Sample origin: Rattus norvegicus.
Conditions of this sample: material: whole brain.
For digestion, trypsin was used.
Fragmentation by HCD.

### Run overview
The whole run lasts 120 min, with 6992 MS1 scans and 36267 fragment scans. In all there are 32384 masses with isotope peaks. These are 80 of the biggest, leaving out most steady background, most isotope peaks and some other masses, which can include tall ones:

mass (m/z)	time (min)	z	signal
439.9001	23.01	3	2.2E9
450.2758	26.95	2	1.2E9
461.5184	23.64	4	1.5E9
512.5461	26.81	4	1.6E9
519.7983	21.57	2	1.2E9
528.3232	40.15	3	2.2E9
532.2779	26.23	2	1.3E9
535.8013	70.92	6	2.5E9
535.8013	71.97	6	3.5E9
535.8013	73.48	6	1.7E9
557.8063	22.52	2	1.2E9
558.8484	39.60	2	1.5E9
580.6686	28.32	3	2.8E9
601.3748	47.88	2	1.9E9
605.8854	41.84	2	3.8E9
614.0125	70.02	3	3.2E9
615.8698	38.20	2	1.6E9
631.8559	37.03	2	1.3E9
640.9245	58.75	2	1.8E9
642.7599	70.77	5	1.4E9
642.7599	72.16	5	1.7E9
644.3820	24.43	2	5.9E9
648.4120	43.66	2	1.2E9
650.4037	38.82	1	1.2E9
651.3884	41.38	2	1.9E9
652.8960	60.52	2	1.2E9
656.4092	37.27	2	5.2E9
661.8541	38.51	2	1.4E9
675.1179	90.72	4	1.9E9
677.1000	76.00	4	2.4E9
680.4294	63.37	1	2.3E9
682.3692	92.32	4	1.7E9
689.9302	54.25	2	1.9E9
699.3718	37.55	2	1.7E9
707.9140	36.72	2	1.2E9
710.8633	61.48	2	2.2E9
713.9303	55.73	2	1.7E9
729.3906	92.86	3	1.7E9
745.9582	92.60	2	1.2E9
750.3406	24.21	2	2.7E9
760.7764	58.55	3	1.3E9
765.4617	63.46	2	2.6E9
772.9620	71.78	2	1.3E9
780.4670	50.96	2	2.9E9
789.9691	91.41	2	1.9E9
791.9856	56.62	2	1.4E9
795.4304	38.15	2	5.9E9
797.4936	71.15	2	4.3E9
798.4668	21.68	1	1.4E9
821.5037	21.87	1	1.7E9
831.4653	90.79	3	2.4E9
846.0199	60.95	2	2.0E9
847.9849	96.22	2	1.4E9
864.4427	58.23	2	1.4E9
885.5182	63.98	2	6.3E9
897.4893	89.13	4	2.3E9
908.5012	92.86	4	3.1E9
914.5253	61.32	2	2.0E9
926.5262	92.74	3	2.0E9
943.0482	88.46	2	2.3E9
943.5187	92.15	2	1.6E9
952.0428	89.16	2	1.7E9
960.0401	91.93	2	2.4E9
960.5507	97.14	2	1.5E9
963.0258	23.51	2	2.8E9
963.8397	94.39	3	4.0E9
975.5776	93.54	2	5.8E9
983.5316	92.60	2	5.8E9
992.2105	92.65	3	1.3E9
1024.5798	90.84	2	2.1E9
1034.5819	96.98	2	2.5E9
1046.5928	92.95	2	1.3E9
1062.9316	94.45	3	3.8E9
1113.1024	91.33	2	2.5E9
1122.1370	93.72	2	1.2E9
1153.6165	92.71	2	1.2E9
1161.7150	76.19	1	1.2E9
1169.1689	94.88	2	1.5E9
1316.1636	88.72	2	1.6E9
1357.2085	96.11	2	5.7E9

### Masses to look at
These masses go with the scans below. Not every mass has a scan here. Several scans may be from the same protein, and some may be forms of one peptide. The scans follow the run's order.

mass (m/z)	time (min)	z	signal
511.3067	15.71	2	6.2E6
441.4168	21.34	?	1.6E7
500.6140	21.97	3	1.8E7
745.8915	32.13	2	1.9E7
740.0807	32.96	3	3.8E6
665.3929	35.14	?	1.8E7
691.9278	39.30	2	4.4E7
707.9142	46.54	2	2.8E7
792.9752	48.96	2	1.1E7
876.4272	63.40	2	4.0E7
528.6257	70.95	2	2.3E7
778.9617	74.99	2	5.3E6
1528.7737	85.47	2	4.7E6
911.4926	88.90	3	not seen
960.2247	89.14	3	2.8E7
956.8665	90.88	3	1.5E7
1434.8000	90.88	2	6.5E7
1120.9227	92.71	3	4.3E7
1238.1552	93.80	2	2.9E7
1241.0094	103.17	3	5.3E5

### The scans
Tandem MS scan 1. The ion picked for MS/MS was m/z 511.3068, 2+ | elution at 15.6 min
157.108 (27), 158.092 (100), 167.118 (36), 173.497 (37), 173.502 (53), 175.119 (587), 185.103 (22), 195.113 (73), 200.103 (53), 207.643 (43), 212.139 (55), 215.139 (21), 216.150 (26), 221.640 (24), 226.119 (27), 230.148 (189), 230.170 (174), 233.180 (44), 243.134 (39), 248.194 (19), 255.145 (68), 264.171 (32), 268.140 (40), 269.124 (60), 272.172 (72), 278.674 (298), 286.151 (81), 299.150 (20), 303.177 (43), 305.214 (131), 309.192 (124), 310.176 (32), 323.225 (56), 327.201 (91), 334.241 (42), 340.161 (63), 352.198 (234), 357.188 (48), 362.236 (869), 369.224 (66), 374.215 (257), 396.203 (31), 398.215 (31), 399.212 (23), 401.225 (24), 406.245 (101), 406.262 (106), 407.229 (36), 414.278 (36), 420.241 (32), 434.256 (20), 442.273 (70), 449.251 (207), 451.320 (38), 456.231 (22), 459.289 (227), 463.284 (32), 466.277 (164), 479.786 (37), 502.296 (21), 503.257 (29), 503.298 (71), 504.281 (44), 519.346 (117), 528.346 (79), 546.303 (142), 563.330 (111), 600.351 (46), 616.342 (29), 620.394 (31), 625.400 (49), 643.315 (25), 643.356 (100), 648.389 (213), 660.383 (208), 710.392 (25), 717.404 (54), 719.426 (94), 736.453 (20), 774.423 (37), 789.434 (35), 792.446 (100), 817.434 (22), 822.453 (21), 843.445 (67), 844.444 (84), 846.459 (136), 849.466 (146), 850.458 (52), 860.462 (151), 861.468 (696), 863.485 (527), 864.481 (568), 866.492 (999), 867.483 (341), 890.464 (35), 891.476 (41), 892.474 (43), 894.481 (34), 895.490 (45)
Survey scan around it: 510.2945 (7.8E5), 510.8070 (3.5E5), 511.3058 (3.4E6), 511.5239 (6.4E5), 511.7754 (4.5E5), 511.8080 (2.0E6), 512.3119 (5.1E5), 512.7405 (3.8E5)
Peak assignments:
157.108: y1-18
158.092: y1-17
175.119: y1
255.145: y2-17
272.172: y2
305.214: cleaved tag
334.241: a1
352.198: y3-17
362.236: b1
369.224: y3
449.251: y4-17
459.289: b2
466.277: y4
528.346: a3
546.303: y5-17
563.330: y5
643.356: y6-17
660.383: y6
Proposed sequence: [+304.2071]-GPPPPPR (0.90)

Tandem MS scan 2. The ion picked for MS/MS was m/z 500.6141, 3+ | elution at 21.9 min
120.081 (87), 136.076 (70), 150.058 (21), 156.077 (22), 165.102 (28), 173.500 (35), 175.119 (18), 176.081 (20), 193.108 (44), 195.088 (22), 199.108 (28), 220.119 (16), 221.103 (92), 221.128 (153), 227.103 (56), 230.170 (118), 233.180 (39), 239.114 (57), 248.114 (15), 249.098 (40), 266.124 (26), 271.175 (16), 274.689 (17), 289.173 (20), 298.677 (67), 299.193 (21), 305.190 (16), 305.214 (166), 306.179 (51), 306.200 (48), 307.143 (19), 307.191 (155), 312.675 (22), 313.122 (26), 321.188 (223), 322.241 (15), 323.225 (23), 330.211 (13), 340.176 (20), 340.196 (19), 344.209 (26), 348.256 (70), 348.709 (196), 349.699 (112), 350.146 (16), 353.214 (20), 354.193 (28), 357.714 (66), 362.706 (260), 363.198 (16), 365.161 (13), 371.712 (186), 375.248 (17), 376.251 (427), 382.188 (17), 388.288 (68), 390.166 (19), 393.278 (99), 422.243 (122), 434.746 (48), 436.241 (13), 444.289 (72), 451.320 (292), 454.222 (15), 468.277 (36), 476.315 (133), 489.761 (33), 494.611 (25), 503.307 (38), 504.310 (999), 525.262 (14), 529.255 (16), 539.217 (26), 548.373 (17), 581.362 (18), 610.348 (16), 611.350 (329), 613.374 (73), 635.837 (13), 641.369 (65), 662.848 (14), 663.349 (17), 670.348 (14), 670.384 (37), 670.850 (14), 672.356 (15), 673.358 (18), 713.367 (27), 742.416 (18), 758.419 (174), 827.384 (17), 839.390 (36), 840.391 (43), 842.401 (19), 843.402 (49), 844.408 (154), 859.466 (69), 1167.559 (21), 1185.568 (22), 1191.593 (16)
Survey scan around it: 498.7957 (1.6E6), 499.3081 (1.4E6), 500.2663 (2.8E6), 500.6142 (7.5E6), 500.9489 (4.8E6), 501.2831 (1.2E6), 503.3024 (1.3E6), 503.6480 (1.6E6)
Peak assignments:
120.081: immonium F
221.103: int(HT-18)
239.114: int(HT)
266.124: int(QH)
305.214: cleaved tag
306.179: y2^2
312.675: b3-17^2
321.188: b3^2
348.256: a1
362.706: b4-18^2
363.198: b4-17^2
371.712: b4^2
376.251: b1
436.241: b5-18^2
451.320: y1
476.315: a2
489.761: y5-18^2
494.611: precursor-18^3
504.310: b2
525.262: b6^2
611.350: y2
613.374: a3
641.369: b3
742.416: b4
758.419: y3
859.466: y4
Proposed sequence: [+304.2071]-AQHTFC[+57.0215]K[+304.2071] (0.99)

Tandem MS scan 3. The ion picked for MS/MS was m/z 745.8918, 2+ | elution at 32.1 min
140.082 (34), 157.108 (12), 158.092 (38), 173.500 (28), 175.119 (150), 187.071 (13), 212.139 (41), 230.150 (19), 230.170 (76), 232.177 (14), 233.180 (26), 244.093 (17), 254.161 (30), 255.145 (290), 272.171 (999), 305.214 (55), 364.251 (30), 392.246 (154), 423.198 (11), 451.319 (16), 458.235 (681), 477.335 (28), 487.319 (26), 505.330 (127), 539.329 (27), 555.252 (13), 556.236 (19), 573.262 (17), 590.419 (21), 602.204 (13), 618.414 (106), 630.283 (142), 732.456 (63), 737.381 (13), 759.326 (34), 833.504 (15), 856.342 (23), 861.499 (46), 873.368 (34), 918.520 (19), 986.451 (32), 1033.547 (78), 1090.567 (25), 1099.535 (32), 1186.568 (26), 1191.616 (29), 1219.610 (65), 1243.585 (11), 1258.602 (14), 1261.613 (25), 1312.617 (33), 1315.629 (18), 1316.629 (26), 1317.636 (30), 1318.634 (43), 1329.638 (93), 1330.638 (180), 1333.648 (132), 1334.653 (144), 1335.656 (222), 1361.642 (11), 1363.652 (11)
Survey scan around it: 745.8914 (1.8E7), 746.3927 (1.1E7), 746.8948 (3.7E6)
Peak assignments:
157.108: y1-18
158.092: y1-17
175.119: y1
187.071: int(EG)
244.093: int(NE)
254.161: y2-18
255.145: y2-17
272.171: y2
305.214: cleaved tag
364.251: a1
392.246: b1
458.235: y4
477.335: a2
487.319: b2-18
505.330: b2
555.252: y5-18
556.236: y5-17
573.262: y5
590.419: a3
618.414: b3
630.283: y6
732.456: b4
737.381: precursor-17^2
759.326: y7
833.504: a5
856.342: y8-17
861.499: b5
873.368: y8
918.520: b6
986.451: y9
1033.547: b7
1090.567: b8
1099.535: y10
1191.616: a9
1219.610: b9
Proposed sequence: [+304.2071]-SLLNEGDGEPR (0.99)

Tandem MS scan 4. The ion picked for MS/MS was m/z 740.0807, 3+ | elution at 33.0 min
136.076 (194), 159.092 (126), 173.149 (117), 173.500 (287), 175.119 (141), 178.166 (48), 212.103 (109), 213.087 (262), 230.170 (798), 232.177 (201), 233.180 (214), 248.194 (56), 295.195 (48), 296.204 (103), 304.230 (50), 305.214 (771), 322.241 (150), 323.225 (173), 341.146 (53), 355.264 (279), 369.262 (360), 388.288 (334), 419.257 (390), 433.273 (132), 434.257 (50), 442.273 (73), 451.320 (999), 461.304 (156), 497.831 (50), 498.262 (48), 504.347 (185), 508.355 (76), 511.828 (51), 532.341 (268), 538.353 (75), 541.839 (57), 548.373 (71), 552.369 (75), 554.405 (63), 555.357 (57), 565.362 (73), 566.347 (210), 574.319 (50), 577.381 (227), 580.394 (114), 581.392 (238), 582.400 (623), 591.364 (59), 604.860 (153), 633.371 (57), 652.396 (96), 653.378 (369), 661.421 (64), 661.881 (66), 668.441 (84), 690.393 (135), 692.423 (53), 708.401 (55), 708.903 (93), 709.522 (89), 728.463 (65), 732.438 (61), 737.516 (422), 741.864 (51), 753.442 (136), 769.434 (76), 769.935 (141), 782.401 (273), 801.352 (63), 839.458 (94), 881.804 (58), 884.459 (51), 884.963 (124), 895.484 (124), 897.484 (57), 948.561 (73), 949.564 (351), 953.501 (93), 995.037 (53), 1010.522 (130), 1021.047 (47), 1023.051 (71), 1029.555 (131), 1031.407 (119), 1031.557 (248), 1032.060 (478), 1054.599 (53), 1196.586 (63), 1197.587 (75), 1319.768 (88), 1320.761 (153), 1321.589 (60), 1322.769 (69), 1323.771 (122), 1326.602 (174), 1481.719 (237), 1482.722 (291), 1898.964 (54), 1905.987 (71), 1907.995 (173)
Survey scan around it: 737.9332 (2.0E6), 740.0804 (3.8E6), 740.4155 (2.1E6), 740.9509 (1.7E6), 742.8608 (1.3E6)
Peak assignments:
159.092: immonium W
305.214: cleaved tag
369.262: b1^2
451.320: y1
461.304: b3^2
511.828: b4^2
566.347: y2
604.860: b6^2
633.371: b7^2
653.378: y3
661.881: b8^2
690.393: b9^2
709.522: a1
737.516: b1
839.458: y4
884.459: b12^2
953.501: y6
1010.522: y7
1196.586: y9
1197.587: y9 iso1
1481.719: y12
1482.722: y12 iso1
Proposed sequence: [+304.2071]-K[+304.2071]PSTGEGGGWSDK[+304.2071] (0.99)

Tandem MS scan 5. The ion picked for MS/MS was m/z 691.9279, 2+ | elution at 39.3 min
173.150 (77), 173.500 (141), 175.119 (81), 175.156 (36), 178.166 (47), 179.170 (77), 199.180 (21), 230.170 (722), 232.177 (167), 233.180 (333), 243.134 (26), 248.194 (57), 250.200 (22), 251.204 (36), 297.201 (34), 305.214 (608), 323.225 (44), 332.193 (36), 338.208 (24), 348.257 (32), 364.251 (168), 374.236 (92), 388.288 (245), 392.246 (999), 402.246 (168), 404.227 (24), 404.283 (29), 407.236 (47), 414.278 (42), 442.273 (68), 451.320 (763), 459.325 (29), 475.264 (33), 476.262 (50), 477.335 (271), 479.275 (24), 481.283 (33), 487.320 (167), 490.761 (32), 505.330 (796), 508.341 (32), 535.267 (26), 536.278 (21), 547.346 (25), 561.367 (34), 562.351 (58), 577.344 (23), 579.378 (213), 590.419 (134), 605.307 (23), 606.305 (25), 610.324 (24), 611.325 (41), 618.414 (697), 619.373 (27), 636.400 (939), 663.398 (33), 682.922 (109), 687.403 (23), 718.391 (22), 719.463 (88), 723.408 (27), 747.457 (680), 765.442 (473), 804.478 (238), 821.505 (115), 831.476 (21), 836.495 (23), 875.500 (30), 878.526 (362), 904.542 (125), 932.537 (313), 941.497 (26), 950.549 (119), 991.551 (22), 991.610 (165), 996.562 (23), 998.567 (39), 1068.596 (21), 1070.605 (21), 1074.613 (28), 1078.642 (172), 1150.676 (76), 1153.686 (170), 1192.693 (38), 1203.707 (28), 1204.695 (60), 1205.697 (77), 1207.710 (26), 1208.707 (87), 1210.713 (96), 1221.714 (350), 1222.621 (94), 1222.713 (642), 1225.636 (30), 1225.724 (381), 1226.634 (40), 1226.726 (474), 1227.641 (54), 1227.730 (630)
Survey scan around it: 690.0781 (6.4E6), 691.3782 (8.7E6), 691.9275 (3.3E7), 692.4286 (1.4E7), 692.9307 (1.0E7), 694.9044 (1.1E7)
Peak assignments:
243.134: int(LE)
305.214: cleaved tag
364.251: a1
392.246: b1
451.320: y1
477.335: a2
487.320: b2-18
505.330: b2
561.367: y2-18
562.351: y2-17
579.378: y2
590.419: a3
618.414: b3
619.373: y3-17
636.400: y3
682.922: precursor-18^2
719.463: a4
747.457: b4
765.442: y4
804.478: b5
878.526: y5
904.542: a6
932.537: b6
991.610: y6
Proposed sequence: [+304.2071]-SLLEGQK[+304.2071] (0.98)

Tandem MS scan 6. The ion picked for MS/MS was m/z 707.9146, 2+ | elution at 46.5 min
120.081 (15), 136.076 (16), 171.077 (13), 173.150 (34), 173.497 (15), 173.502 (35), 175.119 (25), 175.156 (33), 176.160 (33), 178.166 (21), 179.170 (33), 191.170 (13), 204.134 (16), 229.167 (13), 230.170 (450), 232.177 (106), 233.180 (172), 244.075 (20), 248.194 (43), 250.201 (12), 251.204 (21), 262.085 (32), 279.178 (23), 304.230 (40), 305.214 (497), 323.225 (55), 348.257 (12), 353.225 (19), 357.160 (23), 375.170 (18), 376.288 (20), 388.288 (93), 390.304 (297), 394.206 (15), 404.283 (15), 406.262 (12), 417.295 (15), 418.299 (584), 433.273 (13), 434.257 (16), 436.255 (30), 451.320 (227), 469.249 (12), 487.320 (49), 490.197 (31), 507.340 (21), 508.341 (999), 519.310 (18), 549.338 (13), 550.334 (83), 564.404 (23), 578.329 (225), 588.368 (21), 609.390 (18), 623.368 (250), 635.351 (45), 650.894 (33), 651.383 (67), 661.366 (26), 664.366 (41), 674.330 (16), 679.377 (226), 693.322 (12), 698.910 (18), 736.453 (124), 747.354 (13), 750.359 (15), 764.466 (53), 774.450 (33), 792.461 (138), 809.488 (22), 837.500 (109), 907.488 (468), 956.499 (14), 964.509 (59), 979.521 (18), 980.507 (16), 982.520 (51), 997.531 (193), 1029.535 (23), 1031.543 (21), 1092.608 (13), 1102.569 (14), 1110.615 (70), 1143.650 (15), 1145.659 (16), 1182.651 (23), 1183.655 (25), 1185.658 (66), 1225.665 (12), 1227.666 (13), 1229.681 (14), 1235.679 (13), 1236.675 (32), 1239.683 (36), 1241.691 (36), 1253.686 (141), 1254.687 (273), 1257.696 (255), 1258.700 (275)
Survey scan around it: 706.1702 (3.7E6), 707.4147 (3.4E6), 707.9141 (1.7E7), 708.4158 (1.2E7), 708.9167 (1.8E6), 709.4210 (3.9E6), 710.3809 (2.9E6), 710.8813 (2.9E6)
Peak assignments:
244.075: int(C[+57.0215]T-18)
262.085: int(C[+57.0215]T)
305.214: cleaved tag
357.160: int(C[+57.0215]TL-18)
375.170: int(C[+57.0215]TL)
390.304: a1
418.299: b1
451.320: y1
490.197: int(C[+57.0215]TLD)
508.341: y2
550.334: a2
578.329: b2
623.368: y3
651.383: a3
661.366: b3-18
679.377: b3
698.910: precursor-18^2
736.453: y4
764.466: a4
774.450: b4-18
792.461: b4
837.500: y5
907.488: b5
964.509: b6
979.521: y6-18
980.507: y6-17
997.531: y6
Proposed sequence: [+304.2071]-LC[+57.0215]TLDGK[+304.2071] (0.99)

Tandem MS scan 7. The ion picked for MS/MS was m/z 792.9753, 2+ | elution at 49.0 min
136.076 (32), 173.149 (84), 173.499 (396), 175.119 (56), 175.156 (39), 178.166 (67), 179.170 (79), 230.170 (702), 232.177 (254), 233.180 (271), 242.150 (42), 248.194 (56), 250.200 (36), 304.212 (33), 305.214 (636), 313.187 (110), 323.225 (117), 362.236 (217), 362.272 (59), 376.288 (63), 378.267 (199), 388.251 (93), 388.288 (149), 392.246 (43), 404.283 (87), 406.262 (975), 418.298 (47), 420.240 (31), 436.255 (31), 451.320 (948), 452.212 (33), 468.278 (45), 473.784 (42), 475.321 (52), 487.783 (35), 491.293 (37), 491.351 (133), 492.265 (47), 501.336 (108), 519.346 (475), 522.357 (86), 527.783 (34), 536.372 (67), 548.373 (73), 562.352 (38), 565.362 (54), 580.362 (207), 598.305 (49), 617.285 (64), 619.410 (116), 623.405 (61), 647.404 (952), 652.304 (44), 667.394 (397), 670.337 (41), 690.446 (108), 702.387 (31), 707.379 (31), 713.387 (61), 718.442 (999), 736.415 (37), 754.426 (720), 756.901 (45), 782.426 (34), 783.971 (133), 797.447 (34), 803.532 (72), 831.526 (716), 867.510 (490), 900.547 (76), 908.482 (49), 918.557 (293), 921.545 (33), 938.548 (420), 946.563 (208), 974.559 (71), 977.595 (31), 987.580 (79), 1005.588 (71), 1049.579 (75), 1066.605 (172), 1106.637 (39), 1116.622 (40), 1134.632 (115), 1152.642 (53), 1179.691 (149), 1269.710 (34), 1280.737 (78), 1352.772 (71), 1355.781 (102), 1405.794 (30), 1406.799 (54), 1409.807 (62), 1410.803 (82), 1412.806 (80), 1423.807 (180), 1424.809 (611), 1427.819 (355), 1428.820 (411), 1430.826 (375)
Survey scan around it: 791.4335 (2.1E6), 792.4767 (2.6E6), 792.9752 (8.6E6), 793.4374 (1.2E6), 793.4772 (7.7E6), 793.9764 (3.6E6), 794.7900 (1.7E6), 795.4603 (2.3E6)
Peak assignments:
242.150: int(LQ)
305.214: cleaved tag
313.187: int(LQA)
378.267: a1
406.262: b1
451.320: y1
491.351: a2
501.336: b2-18
519.346: b2
562.352: y2-18
580.362: y2
619.410: a3
647.404: b3
667.394: y3
690.446: a4
718.442: b4
736.415: y4-18
754.426: y4
783.971: precursor-18^2
803.532: a5
831.526: b5
867.510: y5
900.547: b6-18
918.557: b6
938.548: y6
977.595: a7
987.580: b7-18
1005.588: b7
1049.579: y7-17
1066.605: y7
1106.637: a8
1116.622: b8-18
1134.632: b8
1179.691: y8
Proposed sequence: [+304.2071]-TLQALSSEK[+304.2071] (0.99)

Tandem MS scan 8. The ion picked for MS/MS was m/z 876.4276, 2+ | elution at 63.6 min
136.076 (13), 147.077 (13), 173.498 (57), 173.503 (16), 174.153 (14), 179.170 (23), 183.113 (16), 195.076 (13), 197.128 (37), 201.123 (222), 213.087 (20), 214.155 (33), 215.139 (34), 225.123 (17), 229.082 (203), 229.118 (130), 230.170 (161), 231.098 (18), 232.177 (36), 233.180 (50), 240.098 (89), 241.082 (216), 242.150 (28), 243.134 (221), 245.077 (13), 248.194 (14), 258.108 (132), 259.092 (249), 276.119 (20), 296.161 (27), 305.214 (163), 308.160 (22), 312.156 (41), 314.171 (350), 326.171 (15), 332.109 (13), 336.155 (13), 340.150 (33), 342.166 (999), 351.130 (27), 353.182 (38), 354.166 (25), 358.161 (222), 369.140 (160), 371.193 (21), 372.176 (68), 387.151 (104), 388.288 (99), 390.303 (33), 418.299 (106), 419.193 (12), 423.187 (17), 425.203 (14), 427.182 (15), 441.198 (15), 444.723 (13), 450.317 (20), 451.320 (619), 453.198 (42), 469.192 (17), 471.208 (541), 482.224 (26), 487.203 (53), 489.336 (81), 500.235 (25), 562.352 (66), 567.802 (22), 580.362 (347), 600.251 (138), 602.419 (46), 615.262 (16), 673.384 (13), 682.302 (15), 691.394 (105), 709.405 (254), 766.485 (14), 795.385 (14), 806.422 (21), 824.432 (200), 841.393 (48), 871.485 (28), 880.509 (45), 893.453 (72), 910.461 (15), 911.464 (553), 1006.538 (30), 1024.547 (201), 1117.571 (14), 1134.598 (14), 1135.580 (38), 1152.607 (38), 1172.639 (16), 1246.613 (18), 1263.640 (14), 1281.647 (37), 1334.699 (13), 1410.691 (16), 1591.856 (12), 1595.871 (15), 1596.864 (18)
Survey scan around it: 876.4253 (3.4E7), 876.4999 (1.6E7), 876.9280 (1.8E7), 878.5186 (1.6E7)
Peak assignments:
183.113: int(LS-18)
201.123: int(LS)
214.155: int(QL-28)
215.139: int(LE-28)
225.123: int(LE-18)
229.082: b2
229.118: int(DL)
231.098: int(EE-28)
240.098: int(EQ-18)
241.082: int(EE-18)
242.150: int(QL)
243.134: int(LE)
245.077: int(DE)
258.108: int(EQ)
259.092: int(EE)
305.214: cleaved tag
314.171: a3
332.109: int(SDE)
340.150: int(DLE-18)
342.166: b3
353.182: int(EQL-18)
354.166: int(LEE-18)
358.161: int(DLE)
369.140: int(EEQ-18)
371.193: int(EQL)
372.176: int(LEE)
387.151: int(EEQ)
451.320: y1
453.198: b4-18
471.208: b4
487.203: int(DLEE)
500.235: int(LEEQ)
562.352: y2-18
567.802: y7-18^2
580.362: y2
600.251: b5
691.394: y3-18
709.405: y3
806.422: y4-18
824.432: y4
841.393: b7
893.453: y5-18
911.464: y5
1006.538: y6-18
1024.547: y6
1134.598: y7-18
1135.580: y7-17
1152.607: y7
1263.640: y8-18
1281.647: y8
1410.691: y9
Proposed sequence: [+42.0106]-ADLEEQLSDEEK[+304.2071] (0.99)

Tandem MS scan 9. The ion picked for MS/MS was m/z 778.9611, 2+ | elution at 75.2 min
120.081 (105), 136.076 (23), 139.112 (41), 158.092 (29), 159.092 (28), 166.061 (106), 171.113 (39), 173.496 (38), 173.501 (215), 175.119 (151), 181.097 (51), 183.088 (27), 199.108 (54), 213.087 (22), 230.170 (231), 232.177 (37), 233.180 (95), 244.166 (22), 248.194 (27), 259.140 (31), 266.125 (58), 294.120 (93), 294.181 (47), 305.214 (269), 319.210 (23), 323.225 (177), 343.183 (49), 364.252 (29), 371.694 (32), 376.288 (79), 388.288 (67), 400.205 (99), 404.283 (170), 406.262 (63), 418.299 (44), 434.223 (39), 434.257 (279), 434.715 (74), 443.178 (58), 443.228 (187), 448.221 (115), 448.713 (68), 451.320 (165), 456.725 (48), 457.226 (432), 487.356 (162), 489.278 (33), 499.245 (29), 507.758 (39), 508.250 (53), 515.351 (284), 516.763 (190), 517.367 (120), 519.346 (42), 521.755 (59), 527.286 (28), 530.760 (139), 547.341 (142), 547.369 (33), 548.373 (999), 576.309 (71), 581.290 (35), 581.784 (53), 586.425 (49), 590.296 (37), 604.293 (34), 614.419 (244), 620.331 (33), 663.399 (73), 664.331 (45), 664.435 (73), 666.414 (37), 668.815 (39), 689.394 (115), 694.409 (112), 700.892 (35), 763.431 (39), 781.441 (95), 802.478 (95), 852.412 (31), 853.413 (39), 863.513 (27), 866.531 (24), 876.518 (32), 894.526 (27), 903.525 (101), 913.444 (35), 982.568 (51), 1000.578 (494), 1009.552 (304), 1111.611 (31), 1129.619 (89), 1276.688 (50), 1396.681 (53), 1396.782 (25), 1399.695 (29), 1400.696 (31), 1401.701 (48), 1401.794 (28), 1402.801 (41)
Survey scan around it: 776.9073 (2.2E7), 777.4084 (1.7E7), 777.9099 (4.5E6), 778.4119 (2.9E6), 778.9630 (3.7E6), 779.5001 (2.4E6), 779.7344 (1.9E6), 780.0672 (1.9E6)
Peak assignments:
120.081: immonium F
305.214: cleaved tag
406.262: a1
434.257: b1
451.320: y1
519.346: a2
547.341: b2
548.373: y2
663.399: y3
666.414: a3
694.409: b3
763.431: b4-18
781.441: b4
863.513: y5
866.531: a5
876.518: b5-18
894.526: b5
1009.552: b6
Proposed sequence: [+304.2071]-ELFSIDPK[+304.2071] (0.99)

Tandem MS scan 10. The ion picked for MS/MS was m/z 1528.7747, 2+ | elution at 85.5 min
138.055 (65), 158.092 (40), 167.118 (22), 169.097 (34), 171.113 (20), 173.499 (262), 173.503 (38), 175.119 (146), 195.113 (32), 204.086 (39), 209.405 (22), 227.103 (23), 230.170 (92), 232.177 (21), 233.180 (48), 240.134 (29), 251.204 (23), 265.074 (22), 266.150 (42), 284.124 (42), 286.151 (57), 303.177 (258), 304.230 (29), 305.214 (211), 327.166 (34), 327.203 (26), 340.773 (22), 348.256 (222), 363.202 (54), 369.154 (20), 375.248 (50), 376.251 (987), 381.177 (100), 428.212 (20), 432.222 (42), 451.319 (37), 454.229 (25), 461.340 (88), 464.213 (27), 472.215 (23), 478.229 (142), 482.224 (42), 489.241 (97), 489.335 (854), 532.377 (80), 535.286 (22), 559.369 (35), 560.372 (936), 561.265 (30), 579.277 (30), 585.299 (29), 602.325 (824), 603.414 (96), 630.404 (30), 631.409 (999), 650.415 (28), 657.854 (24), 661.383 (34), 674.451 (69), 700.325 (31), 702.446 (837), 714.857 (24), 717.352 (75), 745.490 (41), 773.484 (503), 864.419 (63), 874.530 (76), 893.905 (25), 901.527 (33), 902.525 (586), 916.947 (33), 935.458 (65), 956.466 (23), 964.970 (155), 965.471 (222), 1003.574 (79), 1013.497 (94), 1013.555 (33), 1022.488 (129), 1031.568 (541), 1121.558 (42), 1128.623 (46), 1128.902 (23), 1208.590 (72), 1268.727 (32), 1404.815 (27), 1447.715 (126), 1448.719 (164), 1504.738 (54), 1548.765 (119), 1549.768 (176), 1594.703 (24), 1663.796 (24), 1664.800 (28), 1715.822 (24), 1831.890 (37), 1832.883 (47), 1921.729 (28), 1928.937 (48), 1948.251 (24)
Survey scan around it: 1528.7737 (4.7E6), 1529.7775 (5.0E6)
Peak assignments:
158.092: y1-17
167.118: int(PP-28)
169.097: int(PA)
171.113: int(LG)
175.119: y1
195.113: int(PP)
227.103: int(EP)
240.134: int(PAA)
266.150: int(PPA)
284.124: int(PAD)
286.151: y2-17
303.177: y2
305.214: cleaved tag
327.166: int(PAAS)
327.203: int(LAAA)
348.256: a1
363.202: int(PPPA)
376.251: b1
381.177: int(PPAD)
428.212: int(LGEQ)
432.222: y3
461.340: a2
472.215: y4-17
478.229: int(PPPAD)
482.224: int(PPADT)
489.241: y4
489.335: b2
532.377: a3
560.372: b3
579.277: int(PPPADT)
585.299: y5-17
602.325: y5
603.414: a4
631.409: b4
674.451: a5
700.325: y6-17
702.446: b5
717.352: y6
745.490: a6
773.484: b6
864.419: y7
874.530: a7
902.525: b7
935.458: y8
956.466: y19-17^2
964.970: y19^2
965.471: y19^2 iso1
1003.574: a8
1013.497: y20^2
1013.555: b8-18
1022.488: y9
1031.568: b8
1121.558: y10
1128.623: b9
1208.590: y11
1447.715: y14
1448.719: y14 iso1
1548.765: y15
1549.768: y15 iso1
1663.796: y16
1664.800: y16 iso1
1831.890: y18
1832.883: y18 iso1
1928.937: y19
Proposed sequence: [+304.2071]-ALAAAAEEPPPADTPAASVSAFDLGEQR (0.99)

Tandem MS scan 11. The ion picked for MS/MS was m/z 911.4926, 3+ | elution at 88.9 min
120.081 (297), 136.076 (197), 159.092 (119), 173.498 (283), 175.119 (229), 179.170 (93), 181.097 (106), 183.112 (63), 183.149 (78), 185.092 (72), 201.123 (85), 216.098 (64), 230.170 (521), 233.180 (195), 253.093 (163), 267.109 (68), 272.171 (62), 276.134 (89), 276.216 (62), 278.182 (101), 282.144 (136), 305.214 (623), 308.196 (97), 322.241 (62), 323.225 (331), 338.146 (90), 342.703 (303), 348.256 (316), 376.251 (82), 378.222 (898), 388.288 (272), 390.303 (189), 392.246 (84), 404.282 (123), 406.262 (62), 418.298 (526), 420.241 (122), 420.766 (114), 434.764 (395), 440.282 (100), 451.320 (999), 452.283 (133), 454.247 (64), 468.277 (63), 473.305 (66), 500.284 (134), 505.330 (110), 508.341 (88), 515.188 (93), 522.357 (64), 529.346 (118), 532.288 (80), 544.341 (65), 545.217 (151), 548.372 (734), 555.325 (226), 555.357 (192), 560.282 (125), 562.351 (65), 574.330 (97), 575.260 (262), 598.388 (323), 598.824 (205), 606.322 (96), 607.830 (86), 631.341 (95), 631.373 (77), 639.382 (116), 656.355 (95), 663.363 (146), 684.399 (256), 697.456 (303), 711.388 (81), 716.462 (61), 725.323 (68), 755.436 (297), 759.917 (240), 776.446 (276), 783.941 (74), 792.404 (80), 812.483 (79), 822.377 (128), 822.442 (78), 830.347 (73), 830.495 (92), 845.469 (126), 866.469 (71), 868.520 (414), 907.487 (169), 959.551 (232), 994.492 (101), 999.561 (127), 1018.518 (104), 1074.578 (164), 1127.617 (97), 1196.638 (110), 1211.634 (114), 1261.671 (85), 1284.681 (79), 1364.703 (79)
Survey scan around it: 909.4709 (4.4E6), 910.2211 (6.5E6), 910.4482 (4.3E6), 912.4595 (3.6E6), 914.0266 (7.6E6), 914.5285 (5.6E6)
Peak assignments:
120.081: immonium F
185.092: int(SP)
216.098: int(QS)
253.093: int(HD)
267.109: int(HE)
278.182: b2^2
282.144: int(SPP)
305.214: cleaved tag
308.196: int(PPI)
338.146: int(HEA)
342.703: b3^2
378.222: b4^2
390.303: a1
418.298: b1
434.764: b5^2
451.320: y1
500.284: b6^2
515.188: int(HDFD)
555.357: b2
560.282: int(PPIHD)
598.388: y2
598.824: b8-18^2
606.322: y7^2
607.830: b8^2
656.355: b9^2
684.399: b3
697.456: y3
711.388: y9^2
725.323: int(PIHDFD)
755.436: b4
759.917: y10^2
812.483: y4
868.520: b5
959.551: y5
999.561: b6
1018.518: b15^2
1074.578: y6
1127.617: b7
1196.638: b8-18
1211.634: y7
Proposed sequence: [+304.2071]-IHEAIMQSPPIHDFDVFK[+304.2071] (0.99)

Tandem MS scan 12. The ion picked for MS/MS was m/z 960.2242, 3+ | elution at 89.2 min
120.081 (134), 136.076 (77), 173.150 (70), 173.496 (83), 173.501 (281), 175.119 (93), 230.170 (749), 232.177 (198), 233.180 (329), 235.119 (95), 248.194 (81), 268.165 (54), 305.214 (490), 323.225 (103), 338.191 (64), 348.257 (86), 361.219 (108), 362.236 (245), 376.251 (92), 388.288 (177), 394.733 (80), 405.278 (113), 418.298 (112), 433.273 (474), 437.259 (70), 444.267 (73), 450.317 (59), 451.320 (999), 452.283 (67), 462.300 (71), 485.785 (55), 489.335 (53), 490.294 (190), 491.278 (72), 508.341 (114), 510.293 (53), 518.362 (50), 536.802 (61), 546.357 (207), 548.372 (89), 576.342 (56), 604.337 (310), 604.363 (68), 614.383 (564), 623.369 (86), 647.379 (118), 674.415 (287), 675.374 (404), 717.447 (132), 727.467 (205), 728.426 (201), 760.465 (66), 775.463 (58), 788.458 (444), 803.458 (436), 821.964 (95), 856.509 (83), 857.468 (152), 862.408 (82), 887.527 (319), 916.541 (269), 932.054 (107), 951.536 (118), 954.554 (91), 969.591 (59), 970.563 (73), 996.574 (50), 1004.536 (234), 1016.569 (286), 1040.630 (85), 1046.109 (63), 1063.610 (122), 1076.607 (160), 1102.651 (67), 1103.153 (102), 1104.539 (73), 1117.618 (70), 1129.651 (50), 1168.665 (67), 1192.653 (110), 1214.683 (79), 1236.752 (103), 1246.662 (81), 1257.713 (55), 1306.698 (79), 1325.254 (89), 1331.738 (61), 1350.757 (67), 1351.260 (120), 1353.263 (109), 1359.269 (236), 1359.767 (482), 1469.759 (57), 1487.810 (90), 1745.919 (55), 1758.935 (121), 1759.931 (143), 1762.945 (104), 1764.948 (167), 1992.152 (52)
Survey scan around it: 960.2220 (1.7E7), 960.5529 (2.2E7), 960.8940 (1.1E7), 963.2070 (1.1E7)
Peak assignments:
136.076: immonium Y
268.165: int(PVA)
305.214: cleaved tag
362.236: b1
451.320: y1
462.300: a2
490.294: b2
510.293: int(PVALE)
576.342: a3
604.337: b3
614.383: y2
647.379: a4
675.374: b4
727.467: y3
760.465: a5
788.458: b5
821.964: b12^2
856.509: y4
887.527: b6
932.054: y13^2
954.554: precursor-17^3
969.591: y5
996.574: y14^2
1016.569: b7
1040.630: y6
1046.109: y15^2
1076.607: b17^2
1102.651: y16^2
1103.153: y16^2 iso1
1129.651: b8
1214.683: b19^2
1236.752: y8
1257.713: b9
1992.152: y14
Proposed sequence: [+304.2071]-GQNALVELQTQRPVALELYK[+304.2071] (0.99)

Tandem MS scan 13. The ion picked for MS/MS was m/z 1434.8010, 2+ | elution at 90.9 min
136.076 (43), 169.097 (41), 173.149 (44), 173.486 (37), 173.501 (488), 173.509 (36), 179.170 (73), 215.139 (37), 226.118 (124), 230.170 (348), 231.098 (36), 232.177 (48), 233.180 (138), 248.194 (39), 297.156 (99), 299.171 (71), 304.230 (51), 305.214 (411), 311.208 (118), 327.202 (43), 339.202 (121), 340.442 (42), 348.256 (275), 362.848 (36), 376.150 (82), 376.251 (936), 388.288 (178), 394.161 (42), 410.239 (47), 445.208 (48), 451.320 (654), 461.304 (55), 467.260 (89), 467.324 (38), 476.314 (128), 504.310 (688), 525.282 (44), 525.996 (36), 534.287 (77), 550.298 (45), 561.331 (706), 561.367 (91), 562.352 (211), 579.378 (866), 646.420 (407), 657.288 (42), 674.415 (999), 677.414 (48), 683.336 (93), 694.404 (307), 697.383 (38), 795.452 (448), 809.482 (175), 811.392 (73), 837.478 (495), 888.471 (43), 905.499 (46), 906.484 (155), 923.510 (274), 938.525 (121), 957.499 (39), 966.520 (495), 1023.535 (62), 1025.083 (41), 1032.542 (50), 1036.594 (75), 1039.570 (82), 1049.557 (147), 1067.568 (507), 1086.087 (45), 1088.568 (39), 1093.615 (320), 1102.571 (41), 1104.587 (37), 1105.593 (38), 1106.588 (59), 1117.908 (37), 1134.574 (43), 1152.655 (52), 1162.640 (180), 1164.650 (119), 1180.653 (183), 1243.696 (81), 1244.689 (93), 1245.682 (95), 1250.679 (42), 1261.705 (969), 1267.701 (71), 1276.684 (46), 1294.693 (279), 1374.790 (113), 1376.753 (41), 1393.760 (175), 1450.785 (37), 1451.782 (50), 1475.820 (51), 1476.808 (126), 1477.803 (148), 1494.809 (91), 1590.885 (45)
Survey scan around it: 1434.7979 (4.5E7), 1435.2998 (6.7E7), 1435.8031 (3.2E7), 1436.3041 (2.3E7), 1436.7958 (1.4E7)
Peak assignments:
136.076: immonium Y
169.097: int(PA)
215.139: int(TI)
226.118: int(PAG)
231.098: int(ET)
299.171: int(QGL)
305.214: cleaved tag
327.202: int(INV)
339.202: int(IPAG)
348.256: a1
376.150: int(YET-18)
376.251: b1
394.161: int(YET)
451.320: y1
467.260: int(PAGIQ)
476.314: a2
504.310: b2
561.331: b3
561.367: y2-18
562.352: y2-17
579.378: y2
646.420: a4
674.415: b4
694.404: y3
795.452: y4
809.482: a5
837.478: b5
905.499: y5-18
906.484: y5-17
923.510: y5
938.525: a6
966.520: b6
1036.594: y6
1039.570: a7
1049.557: b7-18
1067.568: b7
1093.615: y7
1152.655: a8
1162.640: b8-18
1164.650: y8
1180.653: b8
1243.696: y9-18
1244.689: y9-17
1245.682: y9-17 iso1
1261.705: y9
1276.684: b9-18
1294.693: b9
1374.790: y10
1393.760: b10
1476.808: b11-18
1477.803: b11-18 iso1
1494.809: b11
Proposed sequence: [+304.2071]-AQGLYETINVTIPAGIQTDQK[+304.2071] (0.99)

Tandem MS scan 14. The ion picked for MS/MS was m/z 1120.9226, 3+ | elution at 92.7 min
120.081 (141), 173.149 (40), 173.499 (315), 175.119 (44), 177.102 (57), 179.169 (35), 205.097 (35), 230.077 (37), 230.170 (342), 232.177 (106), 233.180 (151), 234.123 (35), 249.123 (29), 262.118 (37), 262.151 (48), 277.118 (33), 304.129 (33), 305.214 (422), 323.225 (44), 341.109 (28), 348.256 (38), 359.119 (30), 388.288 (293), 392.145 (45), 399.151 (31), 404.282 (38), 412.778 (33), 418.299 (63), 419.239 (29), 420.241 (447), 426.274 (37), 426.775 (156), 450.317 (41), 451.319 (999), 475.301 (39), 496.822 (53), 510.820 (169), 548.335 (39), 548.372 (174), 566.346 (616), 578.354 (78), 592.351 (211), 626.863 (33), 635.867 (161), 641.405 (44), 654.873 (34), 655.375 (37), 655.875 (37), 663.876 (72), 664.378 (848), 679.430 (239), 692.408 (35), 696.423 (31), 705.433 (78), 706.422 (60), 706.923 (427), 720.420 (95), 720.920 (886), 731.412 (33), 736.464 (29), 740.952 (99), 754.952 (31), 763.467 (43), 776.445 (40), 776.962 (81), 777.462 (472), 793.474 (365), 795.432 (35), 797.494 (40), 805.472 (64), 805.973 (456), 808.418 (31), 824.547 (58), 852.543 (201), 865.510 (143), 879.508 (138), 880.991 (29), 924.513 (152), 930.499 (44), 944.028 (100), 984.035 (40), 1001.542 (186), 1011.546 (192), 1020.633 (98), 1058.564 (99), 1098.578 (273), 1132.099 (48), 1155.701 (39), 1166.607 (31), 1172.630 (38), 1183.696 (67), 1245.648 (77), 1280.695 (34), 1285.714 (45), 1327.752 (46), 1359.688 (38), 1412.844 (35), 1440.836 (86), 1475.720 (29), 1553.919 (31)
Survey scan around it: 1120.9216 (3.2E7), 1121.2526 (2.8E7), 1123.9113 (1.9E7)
Peak assignments:
120.081: immonium F
177.102: int(GF-28)
205.097: int(GF)
230.077: int(DN)
234.123: int(NF-28)
249.123: int(FE-28)
262.118: int(NF)
277.118: int(FE)
305.214: cleaved tag
341.109: int(EDN-18)
359.119: int(EDN)
392.145: int(FED)
420.241: b1
426.775: b2^2
451.319: y1
475.301: b3^2
510.820: b4^2
548.335: y2-18
566.346: y2
592.351: b5^2
626.863: b6-18^2
635.867: b6^2
655.375: b7-18^2
655.875: b7-18^2 iso1
664.378: b7^2
679.430: y3
720.920: b8^2
776.445: y4-17
777.462: b9^2
793.474: y4
805.973: b10^2
824.547: a2
852.543: b2
879.508: b11^2
924.513: y5
944.028: b12^2
1001.542: b13^2
1011.546: y6
1020.633: b4
1058.564: b14^2
1098.578: y7
1132.099: b15^2
1155.701: a5
1166.607: b16-18^2
1183.696: b5
1245.648: y8
1327.752: b7
1359.688: y9
1412.844: a8
1440.836: b8
1553.919: b9
Proposed sequence: [+304.2071]-DK[+304.2071]PAYSGLLGFEDNFSSMNLDK[+304.2071] (0.99)

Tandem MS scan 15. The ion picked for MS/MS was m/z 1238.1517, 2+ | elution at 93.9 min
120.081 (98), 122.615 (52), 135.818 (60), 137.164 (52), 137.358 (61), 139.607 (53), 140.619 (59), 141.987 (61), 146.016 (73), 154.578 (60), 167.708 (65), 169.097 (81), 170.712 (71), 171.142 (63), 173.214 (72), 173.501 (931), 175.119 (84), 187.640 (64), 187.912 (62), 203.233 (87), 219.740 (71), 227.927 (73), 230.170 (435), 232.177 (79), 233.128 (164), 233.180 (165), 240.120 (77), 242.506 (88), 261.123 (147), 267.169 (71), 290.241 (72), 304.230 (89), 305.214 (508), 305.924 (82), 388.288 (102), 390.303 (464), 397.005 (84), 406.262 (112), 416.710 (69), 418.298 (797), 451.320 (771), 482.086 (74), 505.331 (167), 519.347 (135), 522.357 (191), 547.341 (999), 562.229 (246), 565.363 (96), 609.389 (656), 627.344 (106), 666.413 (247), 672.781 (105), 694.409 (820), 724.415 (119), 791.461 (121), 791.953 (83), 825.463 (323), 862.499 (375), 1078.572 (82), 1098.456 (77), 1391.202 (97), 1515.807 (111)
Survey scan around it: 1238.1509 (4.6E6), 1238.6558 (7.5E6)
Peak assignments:
120.081: immonium F
169.097: int(PA)
233.128: int(PY-28)
261.123: int(PY)
305.214: cleaved tag
390.303: a1
418.298: b1
451.320: y1
505.331: y2-17
519.347: a2
522.357: y2
547.341: b2
562.229: int(PYWD)
609.389: y3
666.413: a3
694.409: b3
724.415: y4
791.461: b4
825.463: y5
862.499: b5
Proposed sequence: [+304.2071]-LEFPAPYWDNITDSAK[+304.2071] (0.99)

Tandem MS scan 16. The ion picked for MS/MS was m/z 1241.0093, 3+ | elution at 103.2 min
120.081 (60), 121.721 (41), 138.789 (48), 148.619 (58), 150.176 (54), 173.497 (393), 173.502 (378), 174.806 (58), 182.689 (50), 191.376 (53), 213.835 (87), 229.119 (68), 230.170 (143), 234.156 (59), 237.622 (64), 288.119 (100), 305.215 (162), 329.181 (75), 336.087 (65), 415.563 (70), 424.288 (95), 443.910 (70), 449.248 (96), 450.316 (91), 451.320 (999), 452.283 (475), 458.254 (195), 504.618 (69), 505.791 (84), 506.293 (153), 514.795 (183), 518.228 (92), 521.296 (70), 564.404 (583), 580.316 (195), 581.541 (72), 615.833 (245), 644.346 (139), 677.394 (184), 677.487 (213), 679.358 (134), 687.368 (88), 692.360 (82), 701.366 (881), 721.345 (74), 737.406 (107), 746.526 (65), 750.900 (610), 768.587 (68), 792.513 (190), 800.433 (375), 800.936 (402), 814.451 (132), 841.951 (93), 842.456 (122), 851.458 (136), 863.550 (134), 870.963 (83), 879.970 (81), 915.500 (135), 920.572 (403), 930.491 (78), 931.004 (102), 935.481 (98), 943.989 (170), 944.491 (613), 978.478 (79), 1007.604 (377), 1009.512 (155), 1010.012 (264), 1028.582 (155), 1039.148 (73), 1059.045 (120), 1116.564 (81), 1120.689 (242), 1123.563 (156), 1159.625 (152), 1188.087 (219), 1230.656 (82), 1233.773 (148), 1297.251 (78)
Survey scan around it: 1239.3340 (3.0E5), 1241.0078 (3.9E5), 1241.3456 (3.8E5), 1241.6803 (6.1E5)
Peak assignments:
120.081: immonium F
229.119: int(VE)
288.119: int(TGE)
305.215: cleaved tag
329.181: int(LSGA)
424.288: a1
449.248: b5-18^2
451.320: y1
452.283: b1
458.254: b5^2
505.791: b6-18^2
514.795: b6^2
564.404: y2
580.316: b7^2
615.833: b8^2
644.346: b9^2
677.394: b3
677.487: y3
692.360: b10-18^2
701.366: b10^2
750.900: b11^2
792.513: y4
800.433: b12^2
800.936: b12^2 iso1
814.451: b4
841.951: b13-18^2
842.456: b13-18^2 iso1
863.550: y5
870.963: b14-17^2
915.500: b5
920.572: y6
935.481: b15-17^2
943.989: b15^2
1007.604: y7
1009.512: b16^2
1010.012: b16^2 iso1
1028.582: b6
1059.045: b17^2
1120.689: y8
1123.563: b18^2
1159.625: b7
1188.087: b19^2
1230.656: b8
1233.773: y9
Proposed sequence: [+304.2071]-FPQHTIMAGNVVTGEMVEELILSGADIIK[+304.2071] (0.99)

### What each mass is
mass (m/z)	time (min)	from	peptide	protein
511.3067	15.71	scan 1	[+304.2071]-GPPPPPR	Tcerg1 (or a close relative)
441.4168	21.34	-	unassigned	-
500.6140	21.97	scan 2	[+304.2071]-AQHTFC[+57.0215]K[+304.2071]	Cenpv
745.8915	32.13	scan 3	[+304.2071]-SLLNEGDGEPR	Armt1
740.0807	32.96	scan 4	[+304.2071]-K[+304.2071]PSTGEGGGWSDK[+304.2071]	a variant or close relative of Cd99l2
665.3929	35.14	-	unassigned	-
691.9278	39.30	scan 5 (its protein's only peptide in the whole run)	[+304.2071]-SLLEGQK[+304.2071]	Aldh3a2 (rests on one peptide)
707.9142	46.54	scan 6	[+304.2071]-LC[+57.0215]TLDGK[+304.2071]	Dclk2
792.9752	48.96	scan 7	[+304.2071]-TLQALSSEK[+304.2071]	Dclk2
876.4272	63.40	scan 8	[+42.0106]-ADLEEQLSDEEK[+304.2071]	Capza2
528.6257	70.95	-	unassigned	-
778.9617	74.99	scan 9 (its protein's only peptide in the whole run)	[+304.2071]-ELFSIDPK[+304.2071]	Pcdh17 (rests on one peptide)
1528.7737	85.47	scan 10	[+304.2071]-ALAAAAEEPPPADTPAASVSAFDLGEQR	Cenpv
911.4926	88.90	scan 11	[+304.2071]-IHEAIMQSPPIHDFDVFK[+304.2071]	Armt1
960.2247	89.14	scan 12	[+304.2071]-GQNALVELQTQRPVALELYK[+304.2071]	Hbs1l
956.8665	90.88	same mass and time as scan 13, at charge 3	[+304.2071]-AQGLYETINVTIPAGIQTDQK[+304.2071]	Dnaja3
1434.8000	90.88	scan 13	[+304.2071]-AQGLYETINVTIPAGIQTDQK[+304.2071]	Dnaja3
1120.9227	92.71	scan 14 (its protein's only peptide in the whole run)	[+304.2071]-DK[+304.2071]PAYSGLLGFEDNFSSMNLDK[+304.2071]	Ocrl (rests on one peptide)
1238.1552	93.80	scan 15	[+304.2071]-LEFPAPYWDNITDSAK[+304.2071]	Dclk2
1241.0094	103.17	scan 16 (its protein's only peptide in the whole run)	[+304.2071]-FPQHTIMAGNVVTGEMVEELILSGADIIK[+304.2071]	Gmpr2 (rests on one peptide)

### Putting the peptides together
- Scans 2 and 10: 2 peptides of Centromere protein V (Cenpv, D4A9A3). These scans cover residues 63-90 and 186-192 of its 250 residues.
- Scans 3 and 11: 2 peptides of Damage-control phosphatase ARMT1 (Armt1, Q6AYT5). These scans cover residues 97-107 and 124-141 of its 439 residues.
- Scans 6, 7 and 15: 3 peptides of Serine/threonine-protein kinase DCLK2 (Dclk2, Q5MPA9). These scans cover residues 61-69, 244-250 and 625-640 of its 767 residues.